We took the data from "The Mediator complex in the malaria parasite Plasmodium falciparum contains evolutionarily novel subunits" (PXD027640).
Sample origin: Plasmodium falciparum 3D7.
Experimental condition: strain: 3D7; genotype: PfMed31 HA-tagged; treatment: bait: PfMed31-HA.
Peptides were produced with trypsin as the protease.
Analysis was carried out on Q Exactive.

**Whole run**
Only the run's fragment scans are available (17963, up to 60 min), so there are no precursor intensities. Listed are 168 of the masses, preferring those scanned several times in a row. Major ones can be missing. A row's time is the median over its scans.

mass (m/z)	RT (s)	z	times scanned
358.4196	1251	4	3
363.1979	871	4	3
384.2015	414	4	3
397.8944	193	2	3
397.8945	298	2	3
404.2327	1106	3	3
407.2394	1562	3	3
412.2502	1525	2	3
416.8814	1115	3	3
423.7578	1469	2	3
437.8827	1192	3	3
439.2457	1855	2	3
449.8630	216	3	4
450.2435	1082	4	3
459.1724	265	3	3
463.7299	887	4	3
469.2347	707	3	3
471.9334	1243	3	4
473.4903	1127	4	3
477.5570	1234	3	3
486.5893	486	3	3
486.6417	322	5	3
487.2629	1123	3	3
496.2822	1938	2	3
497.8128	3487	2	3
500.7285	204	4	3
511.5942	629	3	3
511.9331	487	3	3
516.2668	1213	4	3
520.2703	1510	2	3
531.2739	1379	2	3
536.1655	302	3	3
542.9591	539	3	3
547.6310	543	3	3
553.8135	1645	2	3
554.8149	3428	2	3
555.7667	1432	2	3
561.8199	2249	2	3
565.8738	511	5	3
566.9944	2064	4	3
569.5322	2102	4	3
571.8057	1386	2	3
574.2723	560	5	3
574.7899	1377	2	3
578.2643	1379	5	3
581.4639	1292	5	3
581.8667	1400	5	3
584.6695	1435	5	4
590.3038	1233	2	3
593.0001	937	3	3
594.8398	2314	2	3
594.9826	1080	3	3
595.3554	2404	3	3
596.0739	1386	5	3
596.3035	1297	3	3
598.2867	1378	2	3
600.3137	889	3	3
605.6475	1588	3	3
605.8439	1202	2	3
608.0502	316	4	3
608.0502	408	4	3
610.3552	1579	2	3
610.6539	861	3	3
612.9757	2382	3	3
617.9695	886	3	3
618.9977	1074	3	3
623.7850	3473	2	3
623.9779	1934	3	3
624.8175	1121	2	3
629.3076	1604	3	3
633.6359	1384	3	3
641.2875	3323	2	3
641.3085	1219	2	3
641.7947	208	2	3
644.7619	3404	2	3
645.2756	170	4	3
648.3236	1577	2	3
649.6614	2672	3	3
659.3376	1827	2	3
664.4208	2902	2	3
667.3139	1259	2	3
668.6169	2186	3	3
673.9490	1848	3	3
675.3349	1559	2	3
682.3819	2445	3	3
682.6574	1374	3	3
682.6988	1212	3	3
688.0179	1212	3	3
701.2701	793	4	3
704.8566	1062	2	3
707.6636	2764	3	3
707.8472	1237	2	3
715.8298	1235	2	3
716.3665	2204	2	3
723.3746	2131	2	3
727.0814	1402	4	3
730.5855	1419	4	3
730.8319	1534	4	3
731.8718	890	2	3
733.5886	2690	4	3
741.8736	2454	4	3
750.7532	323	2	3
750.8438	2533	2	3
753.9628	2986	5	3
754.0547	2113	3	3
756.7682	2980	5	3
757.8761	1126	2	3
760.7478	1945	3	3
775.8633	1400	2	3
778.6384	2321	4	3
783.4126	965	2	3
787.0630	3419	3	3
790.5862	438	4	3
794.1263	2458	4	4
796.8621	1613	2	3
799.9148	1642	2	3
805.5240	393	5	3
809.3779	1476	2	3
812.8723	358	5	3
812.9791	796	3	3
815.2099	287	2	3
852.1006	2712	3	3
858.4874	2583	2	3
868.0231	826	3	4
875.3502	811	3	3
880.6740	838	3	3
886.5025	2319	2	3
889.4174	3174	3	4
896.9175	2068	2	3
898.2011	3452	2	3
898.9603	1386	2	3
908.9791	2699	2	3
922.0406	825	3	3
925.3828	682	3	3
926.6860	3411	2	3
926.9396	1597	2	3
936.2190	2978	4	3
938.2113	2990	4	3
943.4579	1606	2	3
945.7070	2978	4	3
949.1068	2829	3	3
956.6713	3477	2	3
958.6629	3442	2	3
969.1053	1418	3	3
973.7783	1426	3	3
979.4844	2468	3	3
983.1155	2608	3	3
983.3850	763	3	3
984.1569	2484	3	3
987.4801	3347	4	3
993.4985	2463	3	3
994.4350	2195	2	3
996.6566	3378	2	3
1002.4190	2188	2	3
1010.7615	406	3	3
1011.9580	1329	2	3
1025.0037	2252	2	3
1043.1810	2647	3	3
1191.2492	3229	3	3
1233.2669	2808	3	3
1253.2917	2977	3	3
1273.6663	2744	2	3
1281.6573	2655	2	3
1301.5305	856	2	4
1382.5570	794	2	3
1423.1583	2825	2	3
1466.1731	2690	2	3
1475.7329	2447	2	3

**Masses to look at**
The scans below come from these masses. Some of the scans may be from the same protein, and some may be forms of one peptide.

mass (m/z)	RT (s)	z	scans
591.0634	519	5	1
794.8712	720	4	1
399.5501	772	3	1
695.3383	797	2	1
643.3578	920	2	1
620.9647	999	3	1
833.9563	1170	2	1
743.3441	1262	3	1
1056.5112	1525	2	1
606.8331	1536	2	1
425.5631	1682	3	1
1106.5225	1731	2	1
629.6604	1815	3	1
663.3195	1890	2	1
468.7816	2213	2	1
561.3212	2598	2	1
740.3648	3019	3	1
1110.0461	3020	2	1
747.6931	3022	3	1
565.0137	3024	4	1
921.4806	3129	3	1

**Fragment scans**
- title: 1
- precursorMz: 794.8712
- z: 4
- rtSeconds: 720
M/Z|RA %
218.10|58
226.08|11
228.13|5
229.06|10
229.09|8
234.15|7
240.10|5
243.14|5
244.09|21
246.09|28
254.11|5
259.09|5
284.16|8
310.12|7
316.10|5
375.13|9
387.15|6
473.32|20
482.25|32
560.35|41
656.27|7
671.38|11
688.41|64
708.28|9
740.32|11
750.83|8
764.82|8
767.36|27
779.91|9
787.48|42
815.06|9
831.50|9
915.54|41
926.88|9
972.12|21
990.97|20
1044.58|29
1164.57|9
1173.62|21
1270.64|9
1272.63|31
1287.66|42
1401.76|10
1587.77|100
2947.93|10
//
Peaks accounted for:
y4+: 473.32
y5+ +S: 560.35
y6+ +Q: 688.41
y7+ +V: 787.48
y8+ +Q: 915.54
y9+ +E: 1044.58
y10+ +E: 1173.62
y11+ +N: 1287.66
y14++ +SAL: 779.91
b2+ +NM: 246.09
b3+ +E: 375.13
y6-NH3+: 671.38
y11-NH3+: 1270.64
y21-NH3++: 1164.57
b2-NH3+: 229.06
a2+: 218.10
int EN-H2O: 226.08
int LN: 228.13
int NN: 229.09
int NK: 243.14
int EN: 244.09
int EE: 259.09
int EEQ: 387.15
Top hit: NMENNNNNDNNKNSSALNEEQVQSGIKR with an M+1 precursor
ID confidence: 70%
Next best: none
From: 26S protease regulatory subunit 8, putative (PF3D7_1248900, Q8I4U5), if the peptide is right

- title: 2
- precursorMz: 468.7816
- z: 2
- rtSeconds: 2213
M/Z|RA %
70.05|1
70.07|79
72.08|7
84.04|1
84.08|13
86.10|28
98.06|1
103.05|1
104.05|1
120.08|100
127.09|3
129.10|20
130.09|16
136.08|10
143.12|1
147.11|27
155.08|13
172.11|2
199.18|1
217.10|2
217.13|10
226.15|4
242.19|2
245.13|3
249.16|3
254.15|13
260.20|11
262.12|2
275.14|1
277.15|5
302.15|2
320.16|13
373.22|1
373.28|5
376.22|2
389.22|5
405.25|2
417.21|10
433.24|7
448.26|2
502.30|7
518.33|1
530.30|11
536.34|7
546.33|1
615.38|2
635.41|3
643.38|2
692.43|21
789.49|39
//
Peaks accounted for:
y1+ +K: 147.11
y2+ +L: 260.20
y3+ +L: 373.28
y4+ +Y: 536.34
y5+ +V: 635.41
y6+ +G: 692.43
y7+ +P: 789.49
b2+ +FP: 245.13
b3+ +G: 302.15
y1-H2O+: 129.10
y1-NH3+: 130.09
y2-H2O+: 242.19
y4-H2O+: 518.33
a2+: 217.13
int PG-CO: 127.09
int PG: 155.08
int YL-CO: 249.16
int PGV: 254.15
int YL: 277.15
int GVY: 320.16
int VYL: 376.22
int PGVY: 417.21
int GVYL: 433.24
int PGVYL: 530.30
int PGVYLL: 643.38
P immonium: 70.07
V immonium: 72.08
K-NH3 immonium: 84.08
L/I immonium: 86.10
F immonium: 120.08
Y immonium: 136.08
Top hit: FPGVYLLK
ID confidence: 99%
Next best: none
From: rRNA 2'-O-methyltransferase fibrillarin (PF3D7_1407100, Q8IM23)

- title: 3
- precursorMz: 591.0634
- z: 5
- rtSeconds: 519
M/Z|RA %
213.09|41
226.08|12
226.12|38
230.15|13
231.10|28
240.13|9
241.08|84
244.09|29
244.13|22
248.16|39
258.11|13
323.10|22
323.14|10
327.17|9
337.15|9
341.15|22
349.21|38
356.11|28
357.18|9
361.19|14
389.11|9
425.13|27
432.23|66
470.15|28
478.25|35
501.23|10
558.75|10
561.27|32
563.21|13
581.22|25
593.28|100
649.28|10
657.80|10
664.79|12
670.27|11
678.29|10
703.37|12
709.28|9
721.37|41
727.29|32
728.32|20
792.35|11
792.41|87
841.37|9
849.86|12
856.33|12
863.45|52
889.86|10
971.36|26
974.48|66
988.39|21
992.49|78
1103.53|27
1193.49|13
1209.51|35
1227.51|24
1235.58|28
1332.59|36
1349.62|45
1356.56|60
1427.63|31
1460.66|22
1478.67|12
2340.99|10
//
Peaks accounted for: none made
Top hit: no reliable match

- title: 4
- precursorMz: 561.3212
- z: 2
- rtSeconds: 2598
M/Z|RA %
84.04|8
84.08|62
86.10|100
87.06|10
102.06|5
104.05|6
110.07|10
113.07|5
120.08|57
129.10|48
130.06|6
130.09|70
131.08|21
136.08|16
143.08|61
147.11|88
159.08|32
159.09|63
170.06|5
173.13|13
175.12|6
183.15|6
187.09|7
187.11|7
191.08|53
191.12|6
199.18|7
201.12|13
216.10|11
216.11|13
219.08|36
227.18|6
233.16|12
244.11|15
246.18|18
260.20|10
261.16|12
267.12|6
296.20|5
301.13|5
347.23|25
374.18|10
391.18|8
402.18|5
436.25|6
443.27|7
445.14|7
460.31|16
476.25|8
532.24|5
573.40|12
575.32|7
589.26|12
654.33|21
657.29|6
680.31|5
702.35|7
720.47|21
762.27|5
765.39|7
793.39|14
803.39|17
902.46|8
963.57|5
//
Peaks accounted for:
y1+ +K: 147.11
y2+ +I: 260.20
y3+ +S: 347.23
y4+ +I: 460.31
y5+ +I: 573.40
y6+ +F: 720.47
y8+ +GW: 963.57
b2+ +TG: 159.08
b3+ +G: 216.10
b4+ +W: 402.18
y1-H2O+: 129.10
y1-NH3+: 130.09
a2+: 131.08
a4+: 374.18
int IS-CO: 173.13
int II-CO: 199.18
int IS: 201.12
int GW-CO: 216.11
int II: 227.18
int FI-CO: 233.16
int GW: 244.11
int FI: 261.16
int GGW: 301.13
int GWF: 391.18
K-NH3 immonium: 84.08
L/I immonium: 86.10
F immonium: 120.08
W immonium: 159.09
Top hit: TGGWFIISIK
ID confidence: 99%
Next best: none
From: rRNA 2'-O-methyltransferase fibrillarin (PF3D7_1407100, Q8IM23)

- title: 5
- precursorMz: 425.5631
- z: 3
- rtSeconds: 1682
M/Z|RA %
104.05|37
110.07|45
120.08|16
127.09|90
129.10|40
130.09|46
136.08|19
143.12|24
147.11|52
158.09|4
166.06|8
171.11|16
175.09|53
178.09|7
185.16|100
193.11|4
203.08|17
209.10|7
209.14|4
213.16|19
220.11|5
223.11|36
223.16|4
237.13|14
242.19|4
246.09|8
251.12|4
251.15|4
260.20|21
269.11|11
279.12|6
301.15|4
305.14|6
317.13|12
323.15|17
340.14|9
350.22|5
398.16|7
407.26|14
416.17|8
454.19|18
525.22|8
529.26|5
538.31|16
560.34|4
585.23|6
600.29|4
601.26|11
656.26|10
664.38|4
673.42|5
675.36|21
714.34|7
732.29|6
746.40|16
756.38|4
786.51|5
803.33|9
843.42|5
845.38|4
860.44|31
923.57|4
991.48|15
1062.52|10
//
Peaks accounted for:
y1+ +K: 147.11
y2+ +L: 260.20
y3+ +F: 407.26
y4+ +M: 538.31
y5+ +H: 675.36
y6+ +A: 746.40
y7+ +N: 860.44
y8+ +M: 991.48
y9+ +A: 1062.52
b2+ +IV: 213.16
y1-H2O+: 129.10
y1-NH3+: 130.09
y2-H2O+: 242.19
y7-NH3+: 843.42
a2+: 185.16
int VA-CO: 143.12
int VA: 171.11
int AM-CO: 175.09
int AM: 203.08
int AH: 209.10
int MN: 246.09
int MF-CO: 251.12
int HM: 269.11
int MF: 279.12
int AMN: 317.13
int NAH: 323.15
int AHM: 340.14
int HMF: 416.17
int MNAH: 454.19
int HMFL: 529.26
M immonium: 104.05
H immonium: 110.07
F immonium: 120.08
Top hit: IVAMNAHMFLK
ID confidence: 99%
Next best: none
From: rRNA 2'-O-methyltransferase fibrillarin (PF3D7_1407100, Q8IM23)
Probably co-isolated: SYVHILSNVIK [z=3] - y5+ 560.34, y6+ 673.42, y7+ 786.51, y8+ 923.57

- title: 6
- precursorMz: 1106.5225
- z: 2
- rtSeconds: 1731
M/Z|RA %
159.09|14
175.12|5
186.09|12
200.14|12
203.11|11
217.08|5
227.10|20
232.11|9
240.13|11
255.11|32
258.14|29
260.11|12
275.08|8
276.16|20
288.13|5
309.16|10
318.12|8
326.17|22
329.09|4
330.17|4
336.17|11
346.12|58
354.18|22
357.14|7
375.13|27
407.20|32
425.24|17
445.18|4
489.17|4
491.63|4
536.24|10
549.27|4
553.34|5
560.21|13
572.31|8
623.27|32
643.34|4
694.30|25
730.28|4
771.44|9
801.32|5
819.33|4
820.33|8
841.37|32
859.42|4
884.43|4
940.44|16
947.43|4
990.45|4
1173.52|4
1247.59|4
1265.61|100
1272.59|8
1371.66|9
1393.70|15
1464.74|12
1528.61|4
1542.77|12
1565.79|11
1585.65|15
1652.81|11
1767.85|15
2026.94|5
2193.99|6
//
Peaks accounted for:
y2+ +EK: 276.16
y3+ +M: 407.20
y4+ +E: 536.24
y5+ +S: 623.27
y6+ +A: 694.30
y7+ +F: 841.37
y8+ +V: 940.44
y11+ +PEV: 1265.61
y12+ +K: 1393.70
y13+ +A: 1464.74
y14+ +T: 1565.79
y15+ +S: 1652.81
y16+ +D: 1767.85
y16++: 884.43
y18+ +C[+57.0215]V: 2026.94
b2+ +AN: 186.09
b3+ +C[+57.0215]: 346.12
b4+ +V: 445.18
b5+ +D: 560.21
b8+ +STA: 819.33
b9+ +K: 947.43
b11+ +PE: 1173.52
b12+ +V: 1272.59
b13+ +V: 1371.66
y2-H2O+: 258.14
y11-H2O+: 1247.59
b3-NH3+: 329.09
b7-H2O+: 730.28
b8-H2O+: 801.32
a3+: 318.12
int AK: 200.14
int SE: 217.08
int PE: 227.10
int C[+57.0215]V-CO: 232.11
int C[+57.0215]V: 260.11
int NC[+57.0215]: 275.08
int PEV: 326.17
int C[+57.0215]VD: 375.13
int PEVV: 425.24
int NC[+57.0215]VD: 489.17
int PEVVF: 572.31
int PEVVFA: 643.34
Top hit: ANC[+57.0215]VDSTAKPEVVFASEMEK
ID confidence: 90%
Next best: none
From: rRNA 2'-O-methyltransferase fibrillarin (PF3D7_1407100, Q8IM23)

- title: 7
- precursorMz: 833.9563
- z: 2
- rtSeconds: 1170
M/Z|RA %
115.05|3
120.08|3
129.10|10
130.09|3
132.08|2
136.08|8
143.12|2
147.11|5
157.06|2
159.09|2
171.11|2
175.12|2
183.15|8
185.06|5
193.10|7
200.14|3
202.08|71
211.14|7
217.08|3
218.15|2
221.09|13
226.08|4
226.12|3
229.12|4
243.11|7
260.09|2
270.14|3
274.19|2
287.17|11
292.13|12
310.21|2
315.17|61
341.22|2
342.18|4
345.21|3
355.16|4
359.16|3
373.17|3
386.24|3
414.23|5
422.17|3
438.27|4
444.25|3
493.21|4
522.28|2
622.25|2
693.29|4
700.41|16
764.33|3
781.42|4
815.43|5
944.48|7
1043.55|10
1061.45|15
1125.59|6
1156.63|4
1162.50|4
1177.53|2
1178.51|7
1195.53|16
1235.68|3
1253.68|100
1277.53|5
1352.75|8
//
Peaks accounted for:
y1+ +K: 147.11
y3+ +PT: 345.21
y6+ +ARQ: 700.41
y7+ +D: 815.43
y8+ +E: 944.48
y9+ +V: 1043.55
y9++: 522.28
y10+ +I: 1156.63
y11+ +P: 1253.68
y12+ +V: 1352.75
b2+ +SN: 202.08
b3+ +I: 315.17
b4+ +V: 414.23
y1-H2O+: 129.10
y1-NH3+: 130.09
y11-H2O+: 1235.68
b2-NH3+: 185.06
a3+: 287.17
a4+: 386.24
int PI-CO: 183.15
int PI: 211.14
int QP: 226.12
int VE: 229.12
int IVP: 310.21
Top hit: SNIVPIVEDARQPTK
ID confidence: 99%
Next best: none
From: rRNA 2'-O-methyltransferase fibrillarin (PF3D7_1407100, Q8IM23)

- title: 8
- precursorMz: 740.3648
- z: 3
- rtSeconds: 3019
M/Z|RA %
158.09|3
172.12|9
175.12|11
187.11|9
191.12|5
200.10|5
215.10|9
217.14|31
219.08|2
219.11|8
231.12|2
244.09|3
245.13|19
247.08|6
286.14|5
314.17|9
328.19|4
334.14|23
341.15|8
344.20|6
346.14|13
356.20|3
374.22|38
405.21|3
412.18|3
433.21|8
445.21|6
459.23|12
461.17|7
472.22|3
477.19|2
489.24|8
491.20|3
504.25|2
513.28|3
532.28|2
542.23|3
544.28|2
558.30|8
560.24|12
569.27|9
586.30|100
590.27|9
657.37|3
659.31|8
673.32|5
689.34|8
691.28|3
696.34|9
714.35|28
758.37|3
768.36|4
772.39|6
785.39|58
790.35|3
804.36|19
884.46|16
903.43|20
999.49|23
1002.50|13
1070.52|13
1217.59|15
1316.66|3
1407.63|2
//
Peaks accounted for:
y1+ +R: 175.12
y3+ +QA: 374.22
y4+ +D: 489.24
y5+ +P: 586.30
y6+ +Q: 714.35
y7+ +A: 785.39
y8+ +V: 884.46
y9+ +D: 999.49
y10+ +A: 1070.52
y11+ +F: 1217.59
y12+ +V: 1316.66
b2+ +ML: 245.13
b3+ +V: 344.20
b4+ +D: 459.23
b5+ +M: 590.27
b6+ +V: 689.34
b7+ +D: 804.36
b8+ +V: 903.43
b9+ +V: 1002.50
y1-NH3+: 158.09
y3-H2O+: 356.20
y4-NH3+: 472.22
y5-NH3+: 569.27
y6-H2O+: 696.34
y7-NH3+: 768.36
a2+: 217.14
int VD-CO: 187.11
int FA-CO: 191.12
int AQ: 200.10
int VD: 215.10
int DM-CO: 219.08
int FA: 219.11
int MV: 231.12
int DQ: 244.09
int DM: 247.08
int ADV: 286.14
int VDV: 314.17
int LVD: 328.19
int FAD: 334.14
int QPD: 341.15
int VDM: 346.14
int AQPD: 412.18
int VFAD: 433.21
int VDMV: 445.21
int DMVD: 461.17
Top hit: MLVDMVDVVFADVAQPDQAR
ID confidence: 99%
Next best: none
From: rRNA 2'-O-methyltransferase fibrillarin (PF3D7_1407100, Q8IM23)

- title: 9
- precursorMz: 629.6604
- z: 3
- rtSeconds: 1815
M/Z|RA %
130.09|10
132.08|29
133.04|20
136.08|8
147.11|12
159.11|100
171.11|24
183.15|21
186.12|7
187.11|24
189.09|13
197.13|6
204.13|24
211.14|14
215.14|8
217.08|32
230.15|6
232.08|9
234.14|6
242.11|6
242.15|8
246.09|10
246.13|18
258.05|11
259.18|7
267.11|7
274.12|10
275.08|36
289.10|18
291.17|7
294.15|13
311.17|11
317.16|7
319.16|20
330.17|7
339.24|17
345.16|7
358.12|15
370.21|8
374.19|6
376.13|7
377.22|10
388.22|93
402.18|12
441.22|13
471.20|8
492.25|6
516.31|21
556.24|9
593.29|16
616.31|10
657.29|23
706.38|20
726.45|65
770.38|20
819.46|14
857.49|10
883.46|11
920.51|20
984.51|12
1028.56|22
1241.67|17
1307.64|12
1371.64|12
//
Peaks accounted for:
y1+ +K: 147.11
y2+ +S: 234.14
y3+ +G: 291.17
y4+ +P: 388.22
y5+ +K: 516.31
y7+ +PI: 726.45
y8+ +M: 857.49
y10+ +GN: 1028.56
y13+ +GGV: 1241.67
b2+ +LG: 171.11
b3+ +A: 242.15
b4+ +C[+57.0215]: 402.18
y1-NH3+: 130.09
y4-H2O+: 370.21
a4+: 374.19
int PGS: 242.11
int MGG: 246.09
int GAC[+57.0215]: 289.10
int PIK: 339.24
int AC[+57.0215]L: 345.16
C(cam) immonium: 133.04
Top hit: LGAC[+57.0215]LMGGVGNMPIKPGSK
ID confidence: 99%
Next best: none
From: rRNA 2'-O-methyltransferase fibrillarin (PF3D7_1407100, Q8IM23)

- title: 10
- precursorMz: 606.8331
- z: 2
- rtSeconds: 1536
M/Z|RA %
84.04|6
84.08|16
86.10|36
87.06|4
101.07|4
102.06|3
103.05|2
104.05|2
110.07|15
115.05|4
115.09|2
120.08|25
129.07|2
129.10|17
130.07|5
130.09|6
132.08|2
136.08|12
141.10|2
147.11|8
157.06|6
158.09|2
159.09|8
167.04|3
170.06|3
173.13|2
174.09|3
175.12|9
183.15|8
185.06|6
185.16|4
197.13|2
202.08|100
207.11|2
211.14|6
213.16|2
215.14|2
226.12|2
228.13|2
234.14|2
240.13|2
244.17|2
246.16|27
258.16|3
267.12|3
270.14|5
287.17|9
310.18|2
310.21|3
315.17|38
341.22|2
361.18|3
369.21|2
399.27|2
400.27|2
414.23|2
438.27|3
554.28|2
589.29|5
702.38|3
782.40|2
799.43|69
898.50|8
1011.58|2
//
Relative to scan 7, this peptide measures about 454.25 Da lighter. Shared peaks include that scan's b2+, b3+ and b4+. Shifted by that mass: that scan's y6+ to 246.16 (y2+ here), y7+ to 361.18 (y3+ here), y9+ to 589.29 (y5+ here), y10+ to 702.38 (y6+ here), y11+ to 799.43 (y7+ here).
Peaks accounted for:
y1+ +R: 175.12
y2+ +A: 246.16
y3+ +D: 361.18
y5+ +VE: 589.29
y6+ +I: 702.38
y7+ +P: 799.43
y8+ +V: 898.50
y9+ +I: 1011.58
b2+ +SN: 202.08
b3+ +I: 315.17
b4+ +V: 414.23
y1-NH3+: 158.09
y7-NH3+: 782.40
b2-NH3+: 185.06
a2+: 174.09
a3+: 287.17
int PI-CO: 183.15
int IV-CO: 185.16
int VP: 197.13
int PI: 211.14
int IV: 213.16
int NI: 228.13
int IVP: 310.21
int PIVED: 554.28
E-H2O immonium: 84.04
L/I immonium: 86.10
N immonium: 87.06
E immonium: 102.06
Top hit: SNIVPIVEDAR
ID confidence: 99%
Next best: none
From: rRNA 2'-O-methyltransferase fibrillarin (PF3D7_1407100, Q8IM23)

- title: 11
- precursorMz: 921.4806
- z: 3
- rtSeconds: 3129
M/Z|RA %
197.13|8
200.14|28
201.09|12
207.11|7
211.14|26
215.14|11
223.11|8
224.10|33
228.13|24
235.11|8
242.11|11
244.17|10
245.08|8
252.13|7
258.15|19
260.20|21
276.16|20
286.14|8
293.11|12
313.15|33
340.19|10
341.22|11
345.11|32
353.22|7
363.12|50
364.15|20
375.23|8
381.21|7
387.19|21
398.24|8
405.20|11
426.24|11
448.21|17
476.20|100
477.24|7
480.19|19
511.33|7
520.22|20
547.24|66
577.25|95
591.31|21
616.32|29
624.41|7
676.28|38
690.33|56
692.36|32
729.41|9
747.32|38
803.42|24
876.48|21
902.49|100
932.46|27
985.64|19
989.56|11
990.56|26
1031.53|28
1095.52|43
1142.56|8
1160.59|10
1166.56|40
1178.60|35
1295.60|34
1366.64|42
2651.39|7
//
Peaks accounted for:
y3+ +SLR: 375.23
y5+ +SE: 591.31
y6+ +T: 692.36
y8+ +PL: 902.49
y9+ +E: 1031.53
y10+ +F: 1178.60
b2+ +NL: 228.13
b3+ +I: 341.22
b4+ +G: 398.24
b5+ +L: 511.33
b6+ +L: 624.41
y10-H2O+: 1160.59
b4-NH3+: 381.21
a2+: 200.14
int EPL: 340.19
Top hit: NLIGLLIENNFDEVFEPLTSESLR
ID confidence: 90%
Next best: none
From: Translation initiation factor eIF2B subunit epsilon (PF3D7_1213900, A0A144A0U7)

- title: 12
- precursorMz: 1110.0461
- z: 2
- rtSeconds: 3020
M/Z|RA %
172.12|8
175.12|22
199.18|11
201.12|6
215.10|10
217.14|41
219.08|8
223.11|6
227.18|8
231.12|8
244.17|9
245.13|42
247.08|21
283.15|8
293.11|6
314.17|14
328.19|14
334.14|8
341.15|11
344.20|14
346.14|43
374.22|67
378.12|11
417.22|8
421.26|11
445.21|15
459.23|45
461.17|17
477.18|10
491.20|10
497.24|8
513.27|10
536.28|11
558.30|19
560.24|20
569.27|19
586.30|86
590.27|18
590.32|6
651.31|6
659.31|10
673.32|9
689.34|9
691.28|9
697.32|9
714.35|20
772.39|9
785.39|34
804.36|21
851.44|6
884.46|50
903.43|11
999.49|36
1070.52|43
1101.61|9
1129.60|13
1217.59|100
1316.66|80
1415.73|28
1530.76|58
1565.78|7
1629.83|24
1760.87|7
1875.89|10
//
Same neutral mass as scan 8, at another charge and at about the same time. The peaks in common include that scan's y5+, y6+, y7+, y8+, y9+, y10+, y11+ and y12+.
Peaks accounted for:
y1+ +R: 175.12
y3+ +QA: 374.22
y5+ +PD: 586.30
y6+ +Q: 714.35
y7+ +A: 785.39
y8+ +V: 884.46
y9+ +D: 999.49
y10+ +A: 1070.52
y11+ +F: 1217.59
y12+ +V: 1316.66
y13+ +V: 1415.73
y14+ +D: 1530.76
y15+ +V: 1629.83
y16+ +M: 1760.87
y17+ +D: 1875.89
b2+ +ML: 245.13
b3+ +V: 344.20
b4+ +D: 459.23
b5+ +M: 590.27
b6+ +V: 689.34
b7+ +D: 804.36
b8+ +V: 903.43
y5-NH3+: 569.27
y6-NH3+: 697.32
a2+: 217.14
int VD: 215.10
int DM-CO: 219.08
int MV: 231.12
int DM: 247.08
int VDV: 314.17
int LVD: 328.19
int FAD: 334.14
int QPD: 341.15
int VDM: 346.14
int VDMV: 445.21
int DMVD: 461.17
Top hit: MLVDMVDVVFADVAQPDQAR
ID confidence: 99%
Next best: none
From: rRNA 2'-O-methyltransferase fibrillarin (PF3D7_1407100, Q8IM23)

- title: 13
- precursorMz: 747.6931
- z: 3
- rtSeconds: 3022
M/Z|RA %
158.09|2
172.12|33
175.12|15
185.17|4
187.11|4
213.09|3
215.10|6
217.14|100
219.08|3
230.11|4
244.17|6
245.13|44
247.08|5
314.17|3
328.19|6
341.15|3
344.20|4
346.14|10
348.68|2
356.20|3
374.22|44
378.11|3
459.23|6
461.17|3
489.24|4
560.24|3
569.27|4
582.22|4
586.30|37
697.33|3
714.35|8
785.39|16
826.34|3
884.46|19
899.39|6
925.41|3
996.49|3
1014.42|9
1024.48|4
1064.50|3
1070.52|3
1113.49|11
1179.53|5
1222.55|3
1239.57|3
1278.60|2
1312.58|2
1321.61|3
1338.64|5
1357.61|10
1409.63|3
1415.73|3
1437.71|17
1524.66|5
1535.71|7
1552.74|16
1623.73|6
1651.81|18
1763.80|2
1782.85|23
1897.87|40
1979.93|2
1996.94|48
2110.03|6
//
Relative to scan 12, this peptide measures about 21.98 Da heavier. The peaks in common include that scan's y1+, y3+, y5+, y6+, y7+, y8+, y10+ and y13+. Shifted by that mass: scan 12's b7+ to 826.34, b8+ to 925.41, y14+ to 1552.74, y15+ to 1651.81, y16+ to 1782.85.
Peaks accounted for:
y1+ +R: 175.12
y3+ +QA: 374.22
y4+ +D: 489.24
y5+ +P: 586.30
y6+ +Q: 714.35
y7+ +A: 785.39
y8+ +V: 884.46
y10+ +AD: 1070.52
y13+ +VVF: 1415.73
y14+ +D[+21.9819]: 1552.74
y15+ +V: 1651.81
y16+ +M: 1782.85
y17+ +D: 1897.87
y18+ +V: 1996.94
y19+ +L: 2110.03
b2+ +ML: 245.13
b3+ +V: 344.20
b4+ +D: 459.23
b7+ +MVD[+21.9819]: 826.34
b8+ +V: 925.41
b9+ +V: 1024.48
b12+ +FAD: 1357.61
y1-NH3+: 158.09
y3-H2O+: 356.20
y5-NH3+: 569.27
y6-NH3+: 697.33
y6-H2O++: 348.68
y14-NH3+: 1535.71
y18-NH3+: 1979.93
a2+: 217.14
a9+: 996.49
int VD-CO: 187.11
int PD: 213.09
int VD: 215.10
int DM-CO: 219.08
int DM: 247.08
int LVD: 328.19
int QPD: 341.15
int VDM: 346.14
Top hit: MLVDMVDVVFADVAQPDQAR and a sodium ion in place of a proton (+21.982 Da), position not fixed by the fragments
ID confidence: 90%
Next best: none
From: rRNA 2'-O-methyltransferase fibrillarin (PF3D7_1407100, Q8IM23)

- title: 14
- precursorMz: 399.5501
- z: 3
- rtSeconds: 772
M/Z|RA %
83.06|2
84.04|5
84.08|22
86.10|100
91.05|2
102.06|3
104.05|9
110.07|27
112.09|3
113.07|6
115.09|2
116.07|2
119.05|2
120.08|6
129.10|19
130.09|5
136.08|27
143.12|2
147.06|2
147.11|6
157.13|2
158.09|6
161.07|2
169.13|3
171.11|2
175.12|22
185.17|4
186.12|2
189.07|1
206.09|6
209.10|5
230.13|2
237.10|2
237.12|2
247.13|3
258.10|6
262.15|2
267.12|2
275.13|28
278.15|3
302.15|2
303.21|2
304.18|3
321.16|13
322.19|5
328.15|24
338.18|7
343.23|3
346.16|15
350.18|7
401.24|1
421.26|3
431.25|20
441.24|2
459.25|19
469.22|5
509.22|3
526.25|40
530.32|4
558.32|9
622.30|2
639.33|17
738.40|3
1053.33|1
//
Peaks accounted for:
y1+ +R: 175.12
y2+ +Y: 338.18
y3+ +M: 469.22
y4+ +G: 526.25
y5+ +L: 639.33
y6+ +V: 738.40
b2+ +HH: 275.13
b3+ +A: 346.16
b4+ +I: 459.25
b4++: 230.13
b5+ +V: 558.32
y1-NH3+: 158.09
y2-NH3+: 321.16
y4-NH3+: 509.22
y5-NH3+: 622.30
b3-H2O+: 328.15
b4-H2O+: 441.24
a2+: 247.13
a4+: 431.25
a5+: 530.32
int LG-CO: 143.12
int GM-CO: 161.07
int LG: 171.11
int GM: 189.07
int HA: 209.10
int LGM: 302.15
int HAI: 322.19
int HAIV: 421.26
L/I immonium: 86.10
M immonium: 104.05
H immonium: 110.07
R-NH3 immonium: 112.09
Y immonium: 136.08
Top hit: HHAIVLGMYR
ID confidence: 99%
Next best: none
From: rRNA 2'-O-methyltransferase fibrillarin (PF3D7_1407100, Q8IM23)

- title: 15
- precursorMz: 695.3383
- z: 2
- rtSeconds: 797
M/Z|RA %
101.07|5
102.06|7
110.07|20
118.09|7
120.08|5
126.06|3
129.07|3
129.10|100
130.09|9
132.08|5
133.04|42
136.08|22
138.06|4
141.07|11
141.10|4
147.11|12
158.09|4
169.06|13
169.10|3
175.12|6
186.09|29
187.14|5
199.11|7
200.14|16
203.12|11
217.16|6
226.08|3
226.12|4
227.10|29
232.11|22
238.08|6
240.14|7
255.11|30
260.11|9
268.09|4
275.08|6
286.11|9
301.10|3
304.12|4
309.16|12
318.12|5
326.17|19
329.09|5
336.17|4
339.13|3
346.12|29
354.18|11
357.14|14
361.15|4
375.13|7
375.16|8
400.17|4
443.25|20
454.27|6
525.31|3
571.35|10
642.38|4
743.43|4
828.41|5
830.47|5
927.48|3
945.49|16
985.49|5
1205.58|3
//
Against scan 6, this peptide measures about 822.37 Da lighter. Recurring here: scan 6's b2+ and b3+. Shifted by that mass: scan 6's y13+ to 642.38 (y6+ here), y14+ to 743.43 (y7+ here), y16+ to 945.49 (y9+ here).
Peaks accounted for:
y1+ +V: 118.09
y2+ +V: 217.16
y4+ +PE: 443.25
y5+ +K: 571.35
y6+ +A: 642.38
y7+ +T: 743.43
y8+ +S: 830.47
y9+ +D: 945.49
b2+ +AN: 186.09
b3+ +C[+57.0215]: 346.12
y9-H2O+: 927.48
b2-NH3+: 169.06
b3-NH3+: 329.09
a2+: 158.09
a3+: 318.12
int DST-H2O: 286.11
int DST: 304.12
int PEV: 326.17
int C[+57.0215]VD: 375.13
int DSTA: 375.16
int KPEV: 454.27
E immonium: 102.06
C(cam) immonium: 133.04
Top hit: ANC[+57.0215]VDSTAKPEVV
ID confidence: 99%
Next best: none
From: rRNA 2'-O-methyltransferase fibrillarin (PF3D7_1407100, Q8IM23)

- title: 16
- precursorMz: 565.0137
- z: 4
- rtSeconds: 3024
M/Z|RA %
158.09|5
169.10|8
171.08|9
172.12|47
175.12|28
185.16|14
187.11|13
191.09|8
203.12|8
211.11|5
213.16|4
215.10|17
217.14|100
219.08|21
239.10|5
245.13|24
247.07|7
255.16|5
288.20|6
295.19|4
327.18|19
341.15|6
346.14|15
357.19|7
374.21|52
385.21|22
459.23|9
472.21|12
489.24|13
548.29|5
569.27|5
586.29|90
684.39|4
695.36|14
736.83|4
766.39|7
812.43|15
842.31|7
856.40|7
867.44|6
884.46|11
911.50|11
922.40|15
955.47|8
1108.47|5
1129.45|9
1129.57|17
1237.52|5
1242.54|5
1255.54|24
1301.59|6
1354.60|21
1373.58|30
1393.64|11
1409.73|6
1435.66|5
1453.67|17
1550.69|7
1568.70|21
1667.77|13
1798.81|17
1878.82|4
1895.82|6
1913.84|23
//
Relative to scan 12, this peptide measures about 37.95 Da heavier. Shared peaks include that scan's b2+, b4+, y1+, y3+, y5+ and y8+. Shifted by that mass: scan 12's y10+ to 1108.47, y11+ to 1255.54, y12+ to 1354.60, y13+ to 1453.67, y14+ to 1568.70.
Peaks accounted for:
y1+ +R: 175.12
y3+ +QA: 374.21
y4+ +D: 489.24
y5+ +P: 586.29
y8+ +VAQ: 884.46
y10+ +AD[+37.9469]: 1108.47
y11+ +F: 1255.54
y12+ +V: 1354.60
y13+ +V: 1453.67
y14+ +D: 1568.70
y15+ +V: 1667.77
y16+ +M: 1798.81
y17+ +D: 1913.84
b2+ +ML: 245.13
b4+ +VD: 459.23
b12+: 1373.58
y1-NH3+: 158.09
y3-NH3+: 357.19
y4-NH3+: 472.21
y5-NH3+: 569.27
y8-NH3+: 867.44
y11-H2O+: 1237.52
y13-H2O+: 1435.66
y14-H2O+: 1550.69
y17-H2O+: 1895.82
a2+: 217.14
int LV-CO: 185.16
int VD-CO: 187.11
int LV: 213.16
int VD: 215.10
int DM-CO: 219.08
int DM: 247.07
int QPD: 341.15
int VDM: 346.14
Top hit: MLVDMVDVVFADVAQPDQAR plus a calcium ion in place of two protons (+37.947 Da), site not determined
ID confidence: 90%
Next best: none
From: rRNA 2'-O-methyltransferase fibrillarin (PF3D7_1407100, Q8IM23)

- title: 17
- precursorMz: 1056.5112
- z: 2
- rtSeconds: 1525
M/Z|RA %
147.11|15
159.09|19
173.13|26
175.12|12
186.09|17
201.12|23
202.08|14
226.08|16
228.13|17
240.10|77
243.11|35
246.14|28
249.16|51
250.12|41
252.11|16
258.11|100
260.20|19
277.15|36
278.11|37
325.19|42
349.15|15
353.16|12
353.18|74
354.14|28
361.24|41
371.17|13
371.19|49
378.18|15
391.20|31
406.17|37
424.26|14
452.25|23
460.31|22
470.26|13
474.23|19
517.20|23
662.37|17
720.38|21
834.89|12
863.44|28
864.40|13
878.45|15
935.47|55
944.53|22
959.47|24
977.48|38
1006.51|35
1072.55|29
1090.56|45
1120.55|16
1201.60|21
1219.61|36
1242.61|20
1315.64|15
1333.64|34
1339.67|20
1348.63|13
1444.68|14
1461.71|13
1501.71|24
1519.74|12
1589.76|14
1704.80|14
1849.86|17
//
Peaks accounted for:
y2+ +LN: 246.14
b2+ +EQ: 258.11
b3+ +I: 371.19
b4+ +V: 470.26
b7+ +QQH: 863.44
b8+ +N: 977.48
b9+ +I: 1090.56
b10+ +E: 1219.61
b11+ +N: 1333.64
b12+ +Q: 1461.71
b14+ +GA: 1589.76
y2-H2O+: 228.13
y3-H2O+: 391.20
b2-H2O+: 240.10
b3-H2O+: 353.18
b4-H2O+: 452.25
b8-H2O+: 959.47
b9-H2O+: 1072.55
b10-H2O+: 1201.60
b11-H2O+: 1315.64
b12-NH3+: 1444.68
b13-NH3+: 1501.71
b16-NH3+: 1849.86
int QG: 186.09
int NQ: 243.11
int YL-CO: 249.16
int NY-CO: 250.12
int HN: 252.11
int YL: 277.15
int NY: 278.11
int ANY: 349.15
int NQGA: 371.17
int GANY: 406.17
Top hit: EQIVQQHNIENQGANYLN
ID confidence: 99%
Next best: none
From: Uncharacterized protein (PF3D7_0911200, Q8I340)

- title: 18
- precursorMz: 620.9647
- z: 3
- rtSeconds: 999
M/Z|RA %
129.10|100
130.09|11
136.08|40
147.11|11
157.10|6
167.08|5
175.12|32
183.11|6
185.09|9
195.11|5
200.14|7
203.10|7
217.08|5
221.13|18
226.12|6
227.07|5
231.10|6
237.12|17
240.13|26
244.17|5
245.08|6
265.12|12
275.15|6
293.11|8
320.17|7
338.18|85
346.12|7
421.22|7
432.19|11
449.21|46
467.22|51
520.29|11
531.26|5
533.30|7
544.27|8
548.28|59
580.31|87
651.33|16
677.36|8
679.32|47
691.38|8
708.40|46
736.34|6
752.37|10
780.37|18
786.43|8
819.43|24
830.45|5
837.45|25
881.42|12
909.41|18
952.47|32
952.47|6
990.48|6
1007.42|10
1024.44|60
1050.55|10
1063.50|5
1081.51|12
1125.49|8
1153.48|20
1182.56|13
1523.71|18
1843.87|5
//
Peaks accounted for:
y1+ +R: 175.12
y2+ +Y: 338.18
y3+ +E: 467.22
y4+ +I: 580.31
y5+ +K: 708.40
y6+ +E: 837.45
y7+ +D: 952.47
y8+ +E: 1081.51
y9+ +T: 1182.56
b2+ +RY: 320.17
b3+ +E: 449.21
b4+ +V: 548.28
b5+ +M: 679.32
b6+ +T: 780.37
b7+ +E: 909.41
b8+ +D: 1024.44
b9+ +E: 1153.48
b12+ +KIE: 1523.71
y5-NH3+: 691.38
y6-H2O+: 819.43
y8-H2O+: 1063.50
b3-NH3+: 432.19
b4-NH3+: 531.26
b8-NH3+: 1007.42
a3+: 421.22
a4+: 520.29
a5+: 651.33
a6+: 752.37
a7+: 881.42
a9+: 1125.49
int TE-CO: 203.10
int ED-CO: 217.08
int ED-H2O: 227.07
int TE: 231.10
int ED: 245.08
int YE-CO: 265.12
int YE: 293.11
int TED: 346.12
Y immonium: 136.08
Top hit: RYEVMTEDEKIEYR
ID confidence: 99%
Next best: none
From: rRNA 2'-O-methyltransferase fibrillarin (PF3D7_1407100, Q8IM23)

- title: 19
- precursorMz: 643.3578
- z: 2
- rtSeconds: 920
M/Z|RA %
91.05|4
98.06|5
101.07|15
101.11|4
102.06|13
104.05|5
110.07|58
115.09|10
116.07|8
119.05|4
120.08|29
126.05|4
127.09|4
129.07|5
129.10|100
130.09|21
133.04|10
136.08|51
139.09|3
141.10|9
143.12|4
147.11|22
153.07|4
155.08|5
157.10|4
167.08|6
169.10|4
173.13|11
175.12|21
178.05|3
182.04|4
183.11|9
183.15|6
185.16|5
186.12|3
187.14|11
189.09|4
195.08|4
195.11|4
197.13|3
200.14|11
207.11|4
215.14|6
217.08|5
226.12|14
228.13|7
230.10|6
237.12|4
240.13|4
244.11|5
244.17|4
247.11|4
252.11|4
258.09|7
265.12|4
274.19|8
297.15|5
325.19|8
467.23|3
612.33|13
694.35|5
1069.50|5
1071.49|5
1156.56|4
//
Peaks accounted for: none made
Top hit: unknown

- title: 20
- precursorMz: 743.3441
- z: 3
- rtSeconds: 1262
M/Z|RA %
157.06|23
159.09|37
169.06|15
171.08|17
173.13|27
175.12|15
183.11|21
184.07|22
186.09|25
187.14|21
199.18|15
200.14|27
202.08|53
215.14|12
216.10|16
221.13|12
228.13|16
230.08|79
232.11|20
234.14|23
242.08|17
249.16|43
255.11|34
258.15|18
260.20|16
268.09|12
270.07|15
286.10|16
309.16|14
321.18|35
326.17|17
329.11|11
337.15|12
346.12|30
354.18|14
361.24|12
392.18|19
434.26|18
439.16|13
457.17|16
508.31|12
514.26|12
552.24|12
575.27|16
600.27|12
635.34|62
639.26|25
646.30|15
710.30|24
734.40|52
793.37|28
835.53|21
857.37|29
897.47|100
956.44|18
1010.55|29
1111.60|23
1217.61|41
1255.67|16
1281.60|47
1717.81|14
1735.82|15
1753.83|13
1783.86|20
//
Compared with scan 6, this peptide measures about 15.98 Da heavier. The peaks in common include scan 6's b2+ and b3+. Shifted by that mass: that scan's y5+ to 639.26, y6+ to 710.30, y7+ to 857.37, y8+ to 956.44, y11+ to 1281.60.
Peaks accounted for:
y4+: 552.24
y5+ +S: 639.26
y6+ +A: 710.30
y7+ +F: 857.37
y8+ +V: 956.44
y11+ +PEV: 1281.60
b2+ +AN: 186.09
b3+ +C[+57.0215]: 346.12
y2-H2O+: 258.15
y5-CH4SO+: 575.27
y6-CH4SO+: 646.30
y7-CH4SO+: 793.37
y11-CH4SO+: 1217.61
b2-NH3+: 169.06
Top hit: ANC[+57.0215]VDSTAKPEVVFASEM[+15.9949]EK
ID confidence: 90%
Next best: none
From: rRNA 2'-O-methyltransferase fibrillarin (PF3D7_1407100, Q8IM23)

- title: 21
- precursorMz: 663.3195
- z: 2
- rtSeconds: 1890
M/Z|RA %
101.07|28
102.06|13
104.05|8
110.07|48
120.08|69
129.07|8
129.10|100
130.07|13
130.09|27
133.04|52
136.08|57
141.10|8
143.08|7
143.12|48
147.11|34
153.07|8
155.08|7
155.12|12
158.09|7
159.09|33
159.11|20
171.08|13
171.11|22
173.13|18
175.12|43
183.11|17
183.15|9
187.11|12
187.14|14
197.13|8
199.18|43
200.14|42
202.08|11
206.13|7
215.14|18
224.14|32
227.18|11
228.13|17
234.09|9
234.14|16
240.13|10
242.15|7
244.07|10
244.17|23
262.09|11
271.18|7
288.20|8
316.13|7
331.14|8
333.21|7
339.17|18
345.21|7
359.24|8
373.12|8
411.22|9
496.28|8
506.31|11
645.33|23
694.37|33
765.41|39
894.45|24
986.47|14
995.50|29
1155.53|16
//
Peaks accounted for:
y1+ +R: 175.12
y2+ +L: 288.20
y3+ +A: 359.24
y4+ +F: 506.31
y6+ +GM: 694.37
y7+ +A: 765.41
y8+ +E: 894.45
y9+ +T: 995.50
y10+ +C[+57.0215]: 1155.53
b2+ +AV: 171.11
b3+ +C[+57.0215]: 331.14
y1-NH3+: 158.09
y2-NH3+: 271.18
a2+: 143.12
E immonium: 102.06
M immonium: 104.05
F immonium: 120.08
C(cam) immonium: 133.04
Top hit: AVC[+57.0215]TEAGMFALR
ID confidence: 99%
Next best: none
From: 26S protease regulatory subunit 8, putative (PF3D7_1248900, Q8I4U5)

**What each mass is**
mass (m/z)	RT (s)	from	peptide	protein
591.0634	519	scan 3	unknown	-
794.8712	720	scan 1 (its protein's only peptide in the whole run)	NMENNNNNDNNKNSSALNEEQVQSGIKR with an M+1 precursor (uncertain)	26S protease regulatory subunit 8, putative (Q8I4U5), if the peptide is right (rests on one peptide)
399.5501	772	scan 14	HHAIVLGMYR	rRNA 2'-O-methyltransferase fibrillarin (Q8IM23)
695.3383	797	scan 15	ANC[+57.0215]VDSTAKPEVV	rRNA 2'-O-methyltransferase fibrillarin (Q8IM23)
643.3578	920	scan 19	unknown	-
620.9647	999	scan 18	RYEVMTEDEKIEYR	rRNA 2'-O-methyltransferase fibrillarin (Q8IM23)
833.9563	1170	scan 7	SNIVPIVEDARQPTK	rRNA 2'-O-methyltransferase fibrillarin (Q8IM23)
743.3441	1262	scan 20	ANC[+57.0215]VDSTAKPEVVFASEM[+15.9949]EK	rRNA 2'-O-methyltransferase fibrillarin (Q8IM23)
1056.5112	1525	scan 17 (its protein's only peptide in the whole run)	EQIVQQHNIENQGANYLN	Uncharacterized protein (Q8I340) (rests on one peptide)
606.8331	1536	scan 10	SNIVPIVEDAR	rRNA 2'-O-methyltransferase fibrillarin (Q8IM23)
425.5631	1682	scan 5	IVAMNAHMFLK	rRNA 2'-O-methyltransferase fibrillarin (Q8IM23)
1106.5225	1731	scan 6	ANC[+57.0215]VDSTAKPEVVFASEMEK	rRNA 2'-O-methyltransferase fibrillarin (Q8IM23)
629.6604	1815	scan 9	LGAC[+57.0215]LMGGVGNMPIKPGSK	rRNA 2'-O-methyltransferase fibrillarin (Q8IM23)
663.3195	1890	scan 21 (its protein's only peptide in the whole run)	AVC[+57.0215]TEAGMFALR	26S protease regulatory subunit 8, putative (Q8I4U5) (rests on one peptide)
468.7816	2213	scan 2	FPGVYLLK	rRNA 2'-O-methyltransferase fibrillarin (Q8IM23)
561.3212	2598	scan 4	TGGWFIISIK	rRNA 2'-O-methyltransferase fibrillarin (Q8IM23)
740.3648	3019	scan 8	MLVDMVDVVFADVAQPDQAR	rRNA 2'-O-methyltransferase fibrillarin (Q8IM23)
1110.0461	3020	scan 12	MLVDMVDVVFADVAQPDQAR	rRNA 2'-O-methyltransferase fibrillarin (Q8IM23)
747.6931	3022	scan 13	MLVDMVDVVFADVAQPDQAR and a sodium ion in place of a proton (+21.982 Da), position not fixed by the fragments	rRNA 2'-O-methyltransferase fibrillarin (Q8IM23)
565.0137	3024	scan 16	MLVDMVDVVFADVAQPDQAR with a calcium ion in place of two protons (+37.947 Da); the site is not settled	rRNA 2'-O-methyltransferase fibrillarin (Q8IM23)
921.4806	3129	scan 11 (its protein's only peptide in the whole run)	NLIGLLIENNFDEVFEPLTSESLR	Translation initiation factor eIF2B subunit epsilon (A0A144A0U7) (rests on one peptide)

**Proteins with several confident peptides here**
- Scans 2, 4, 5, 6, 7, 8, 9, 10, 12, 13, 14, 15, 16, 18 and 20: 11 peptides of rRNA 2'-O-methyltransferase fibrillarin (PF3D7_1407100, Q8IM23). These scans cover residues 97-104, 126-139, 148-166, 212-226, 229-289 and 309-318 of its 318 residues.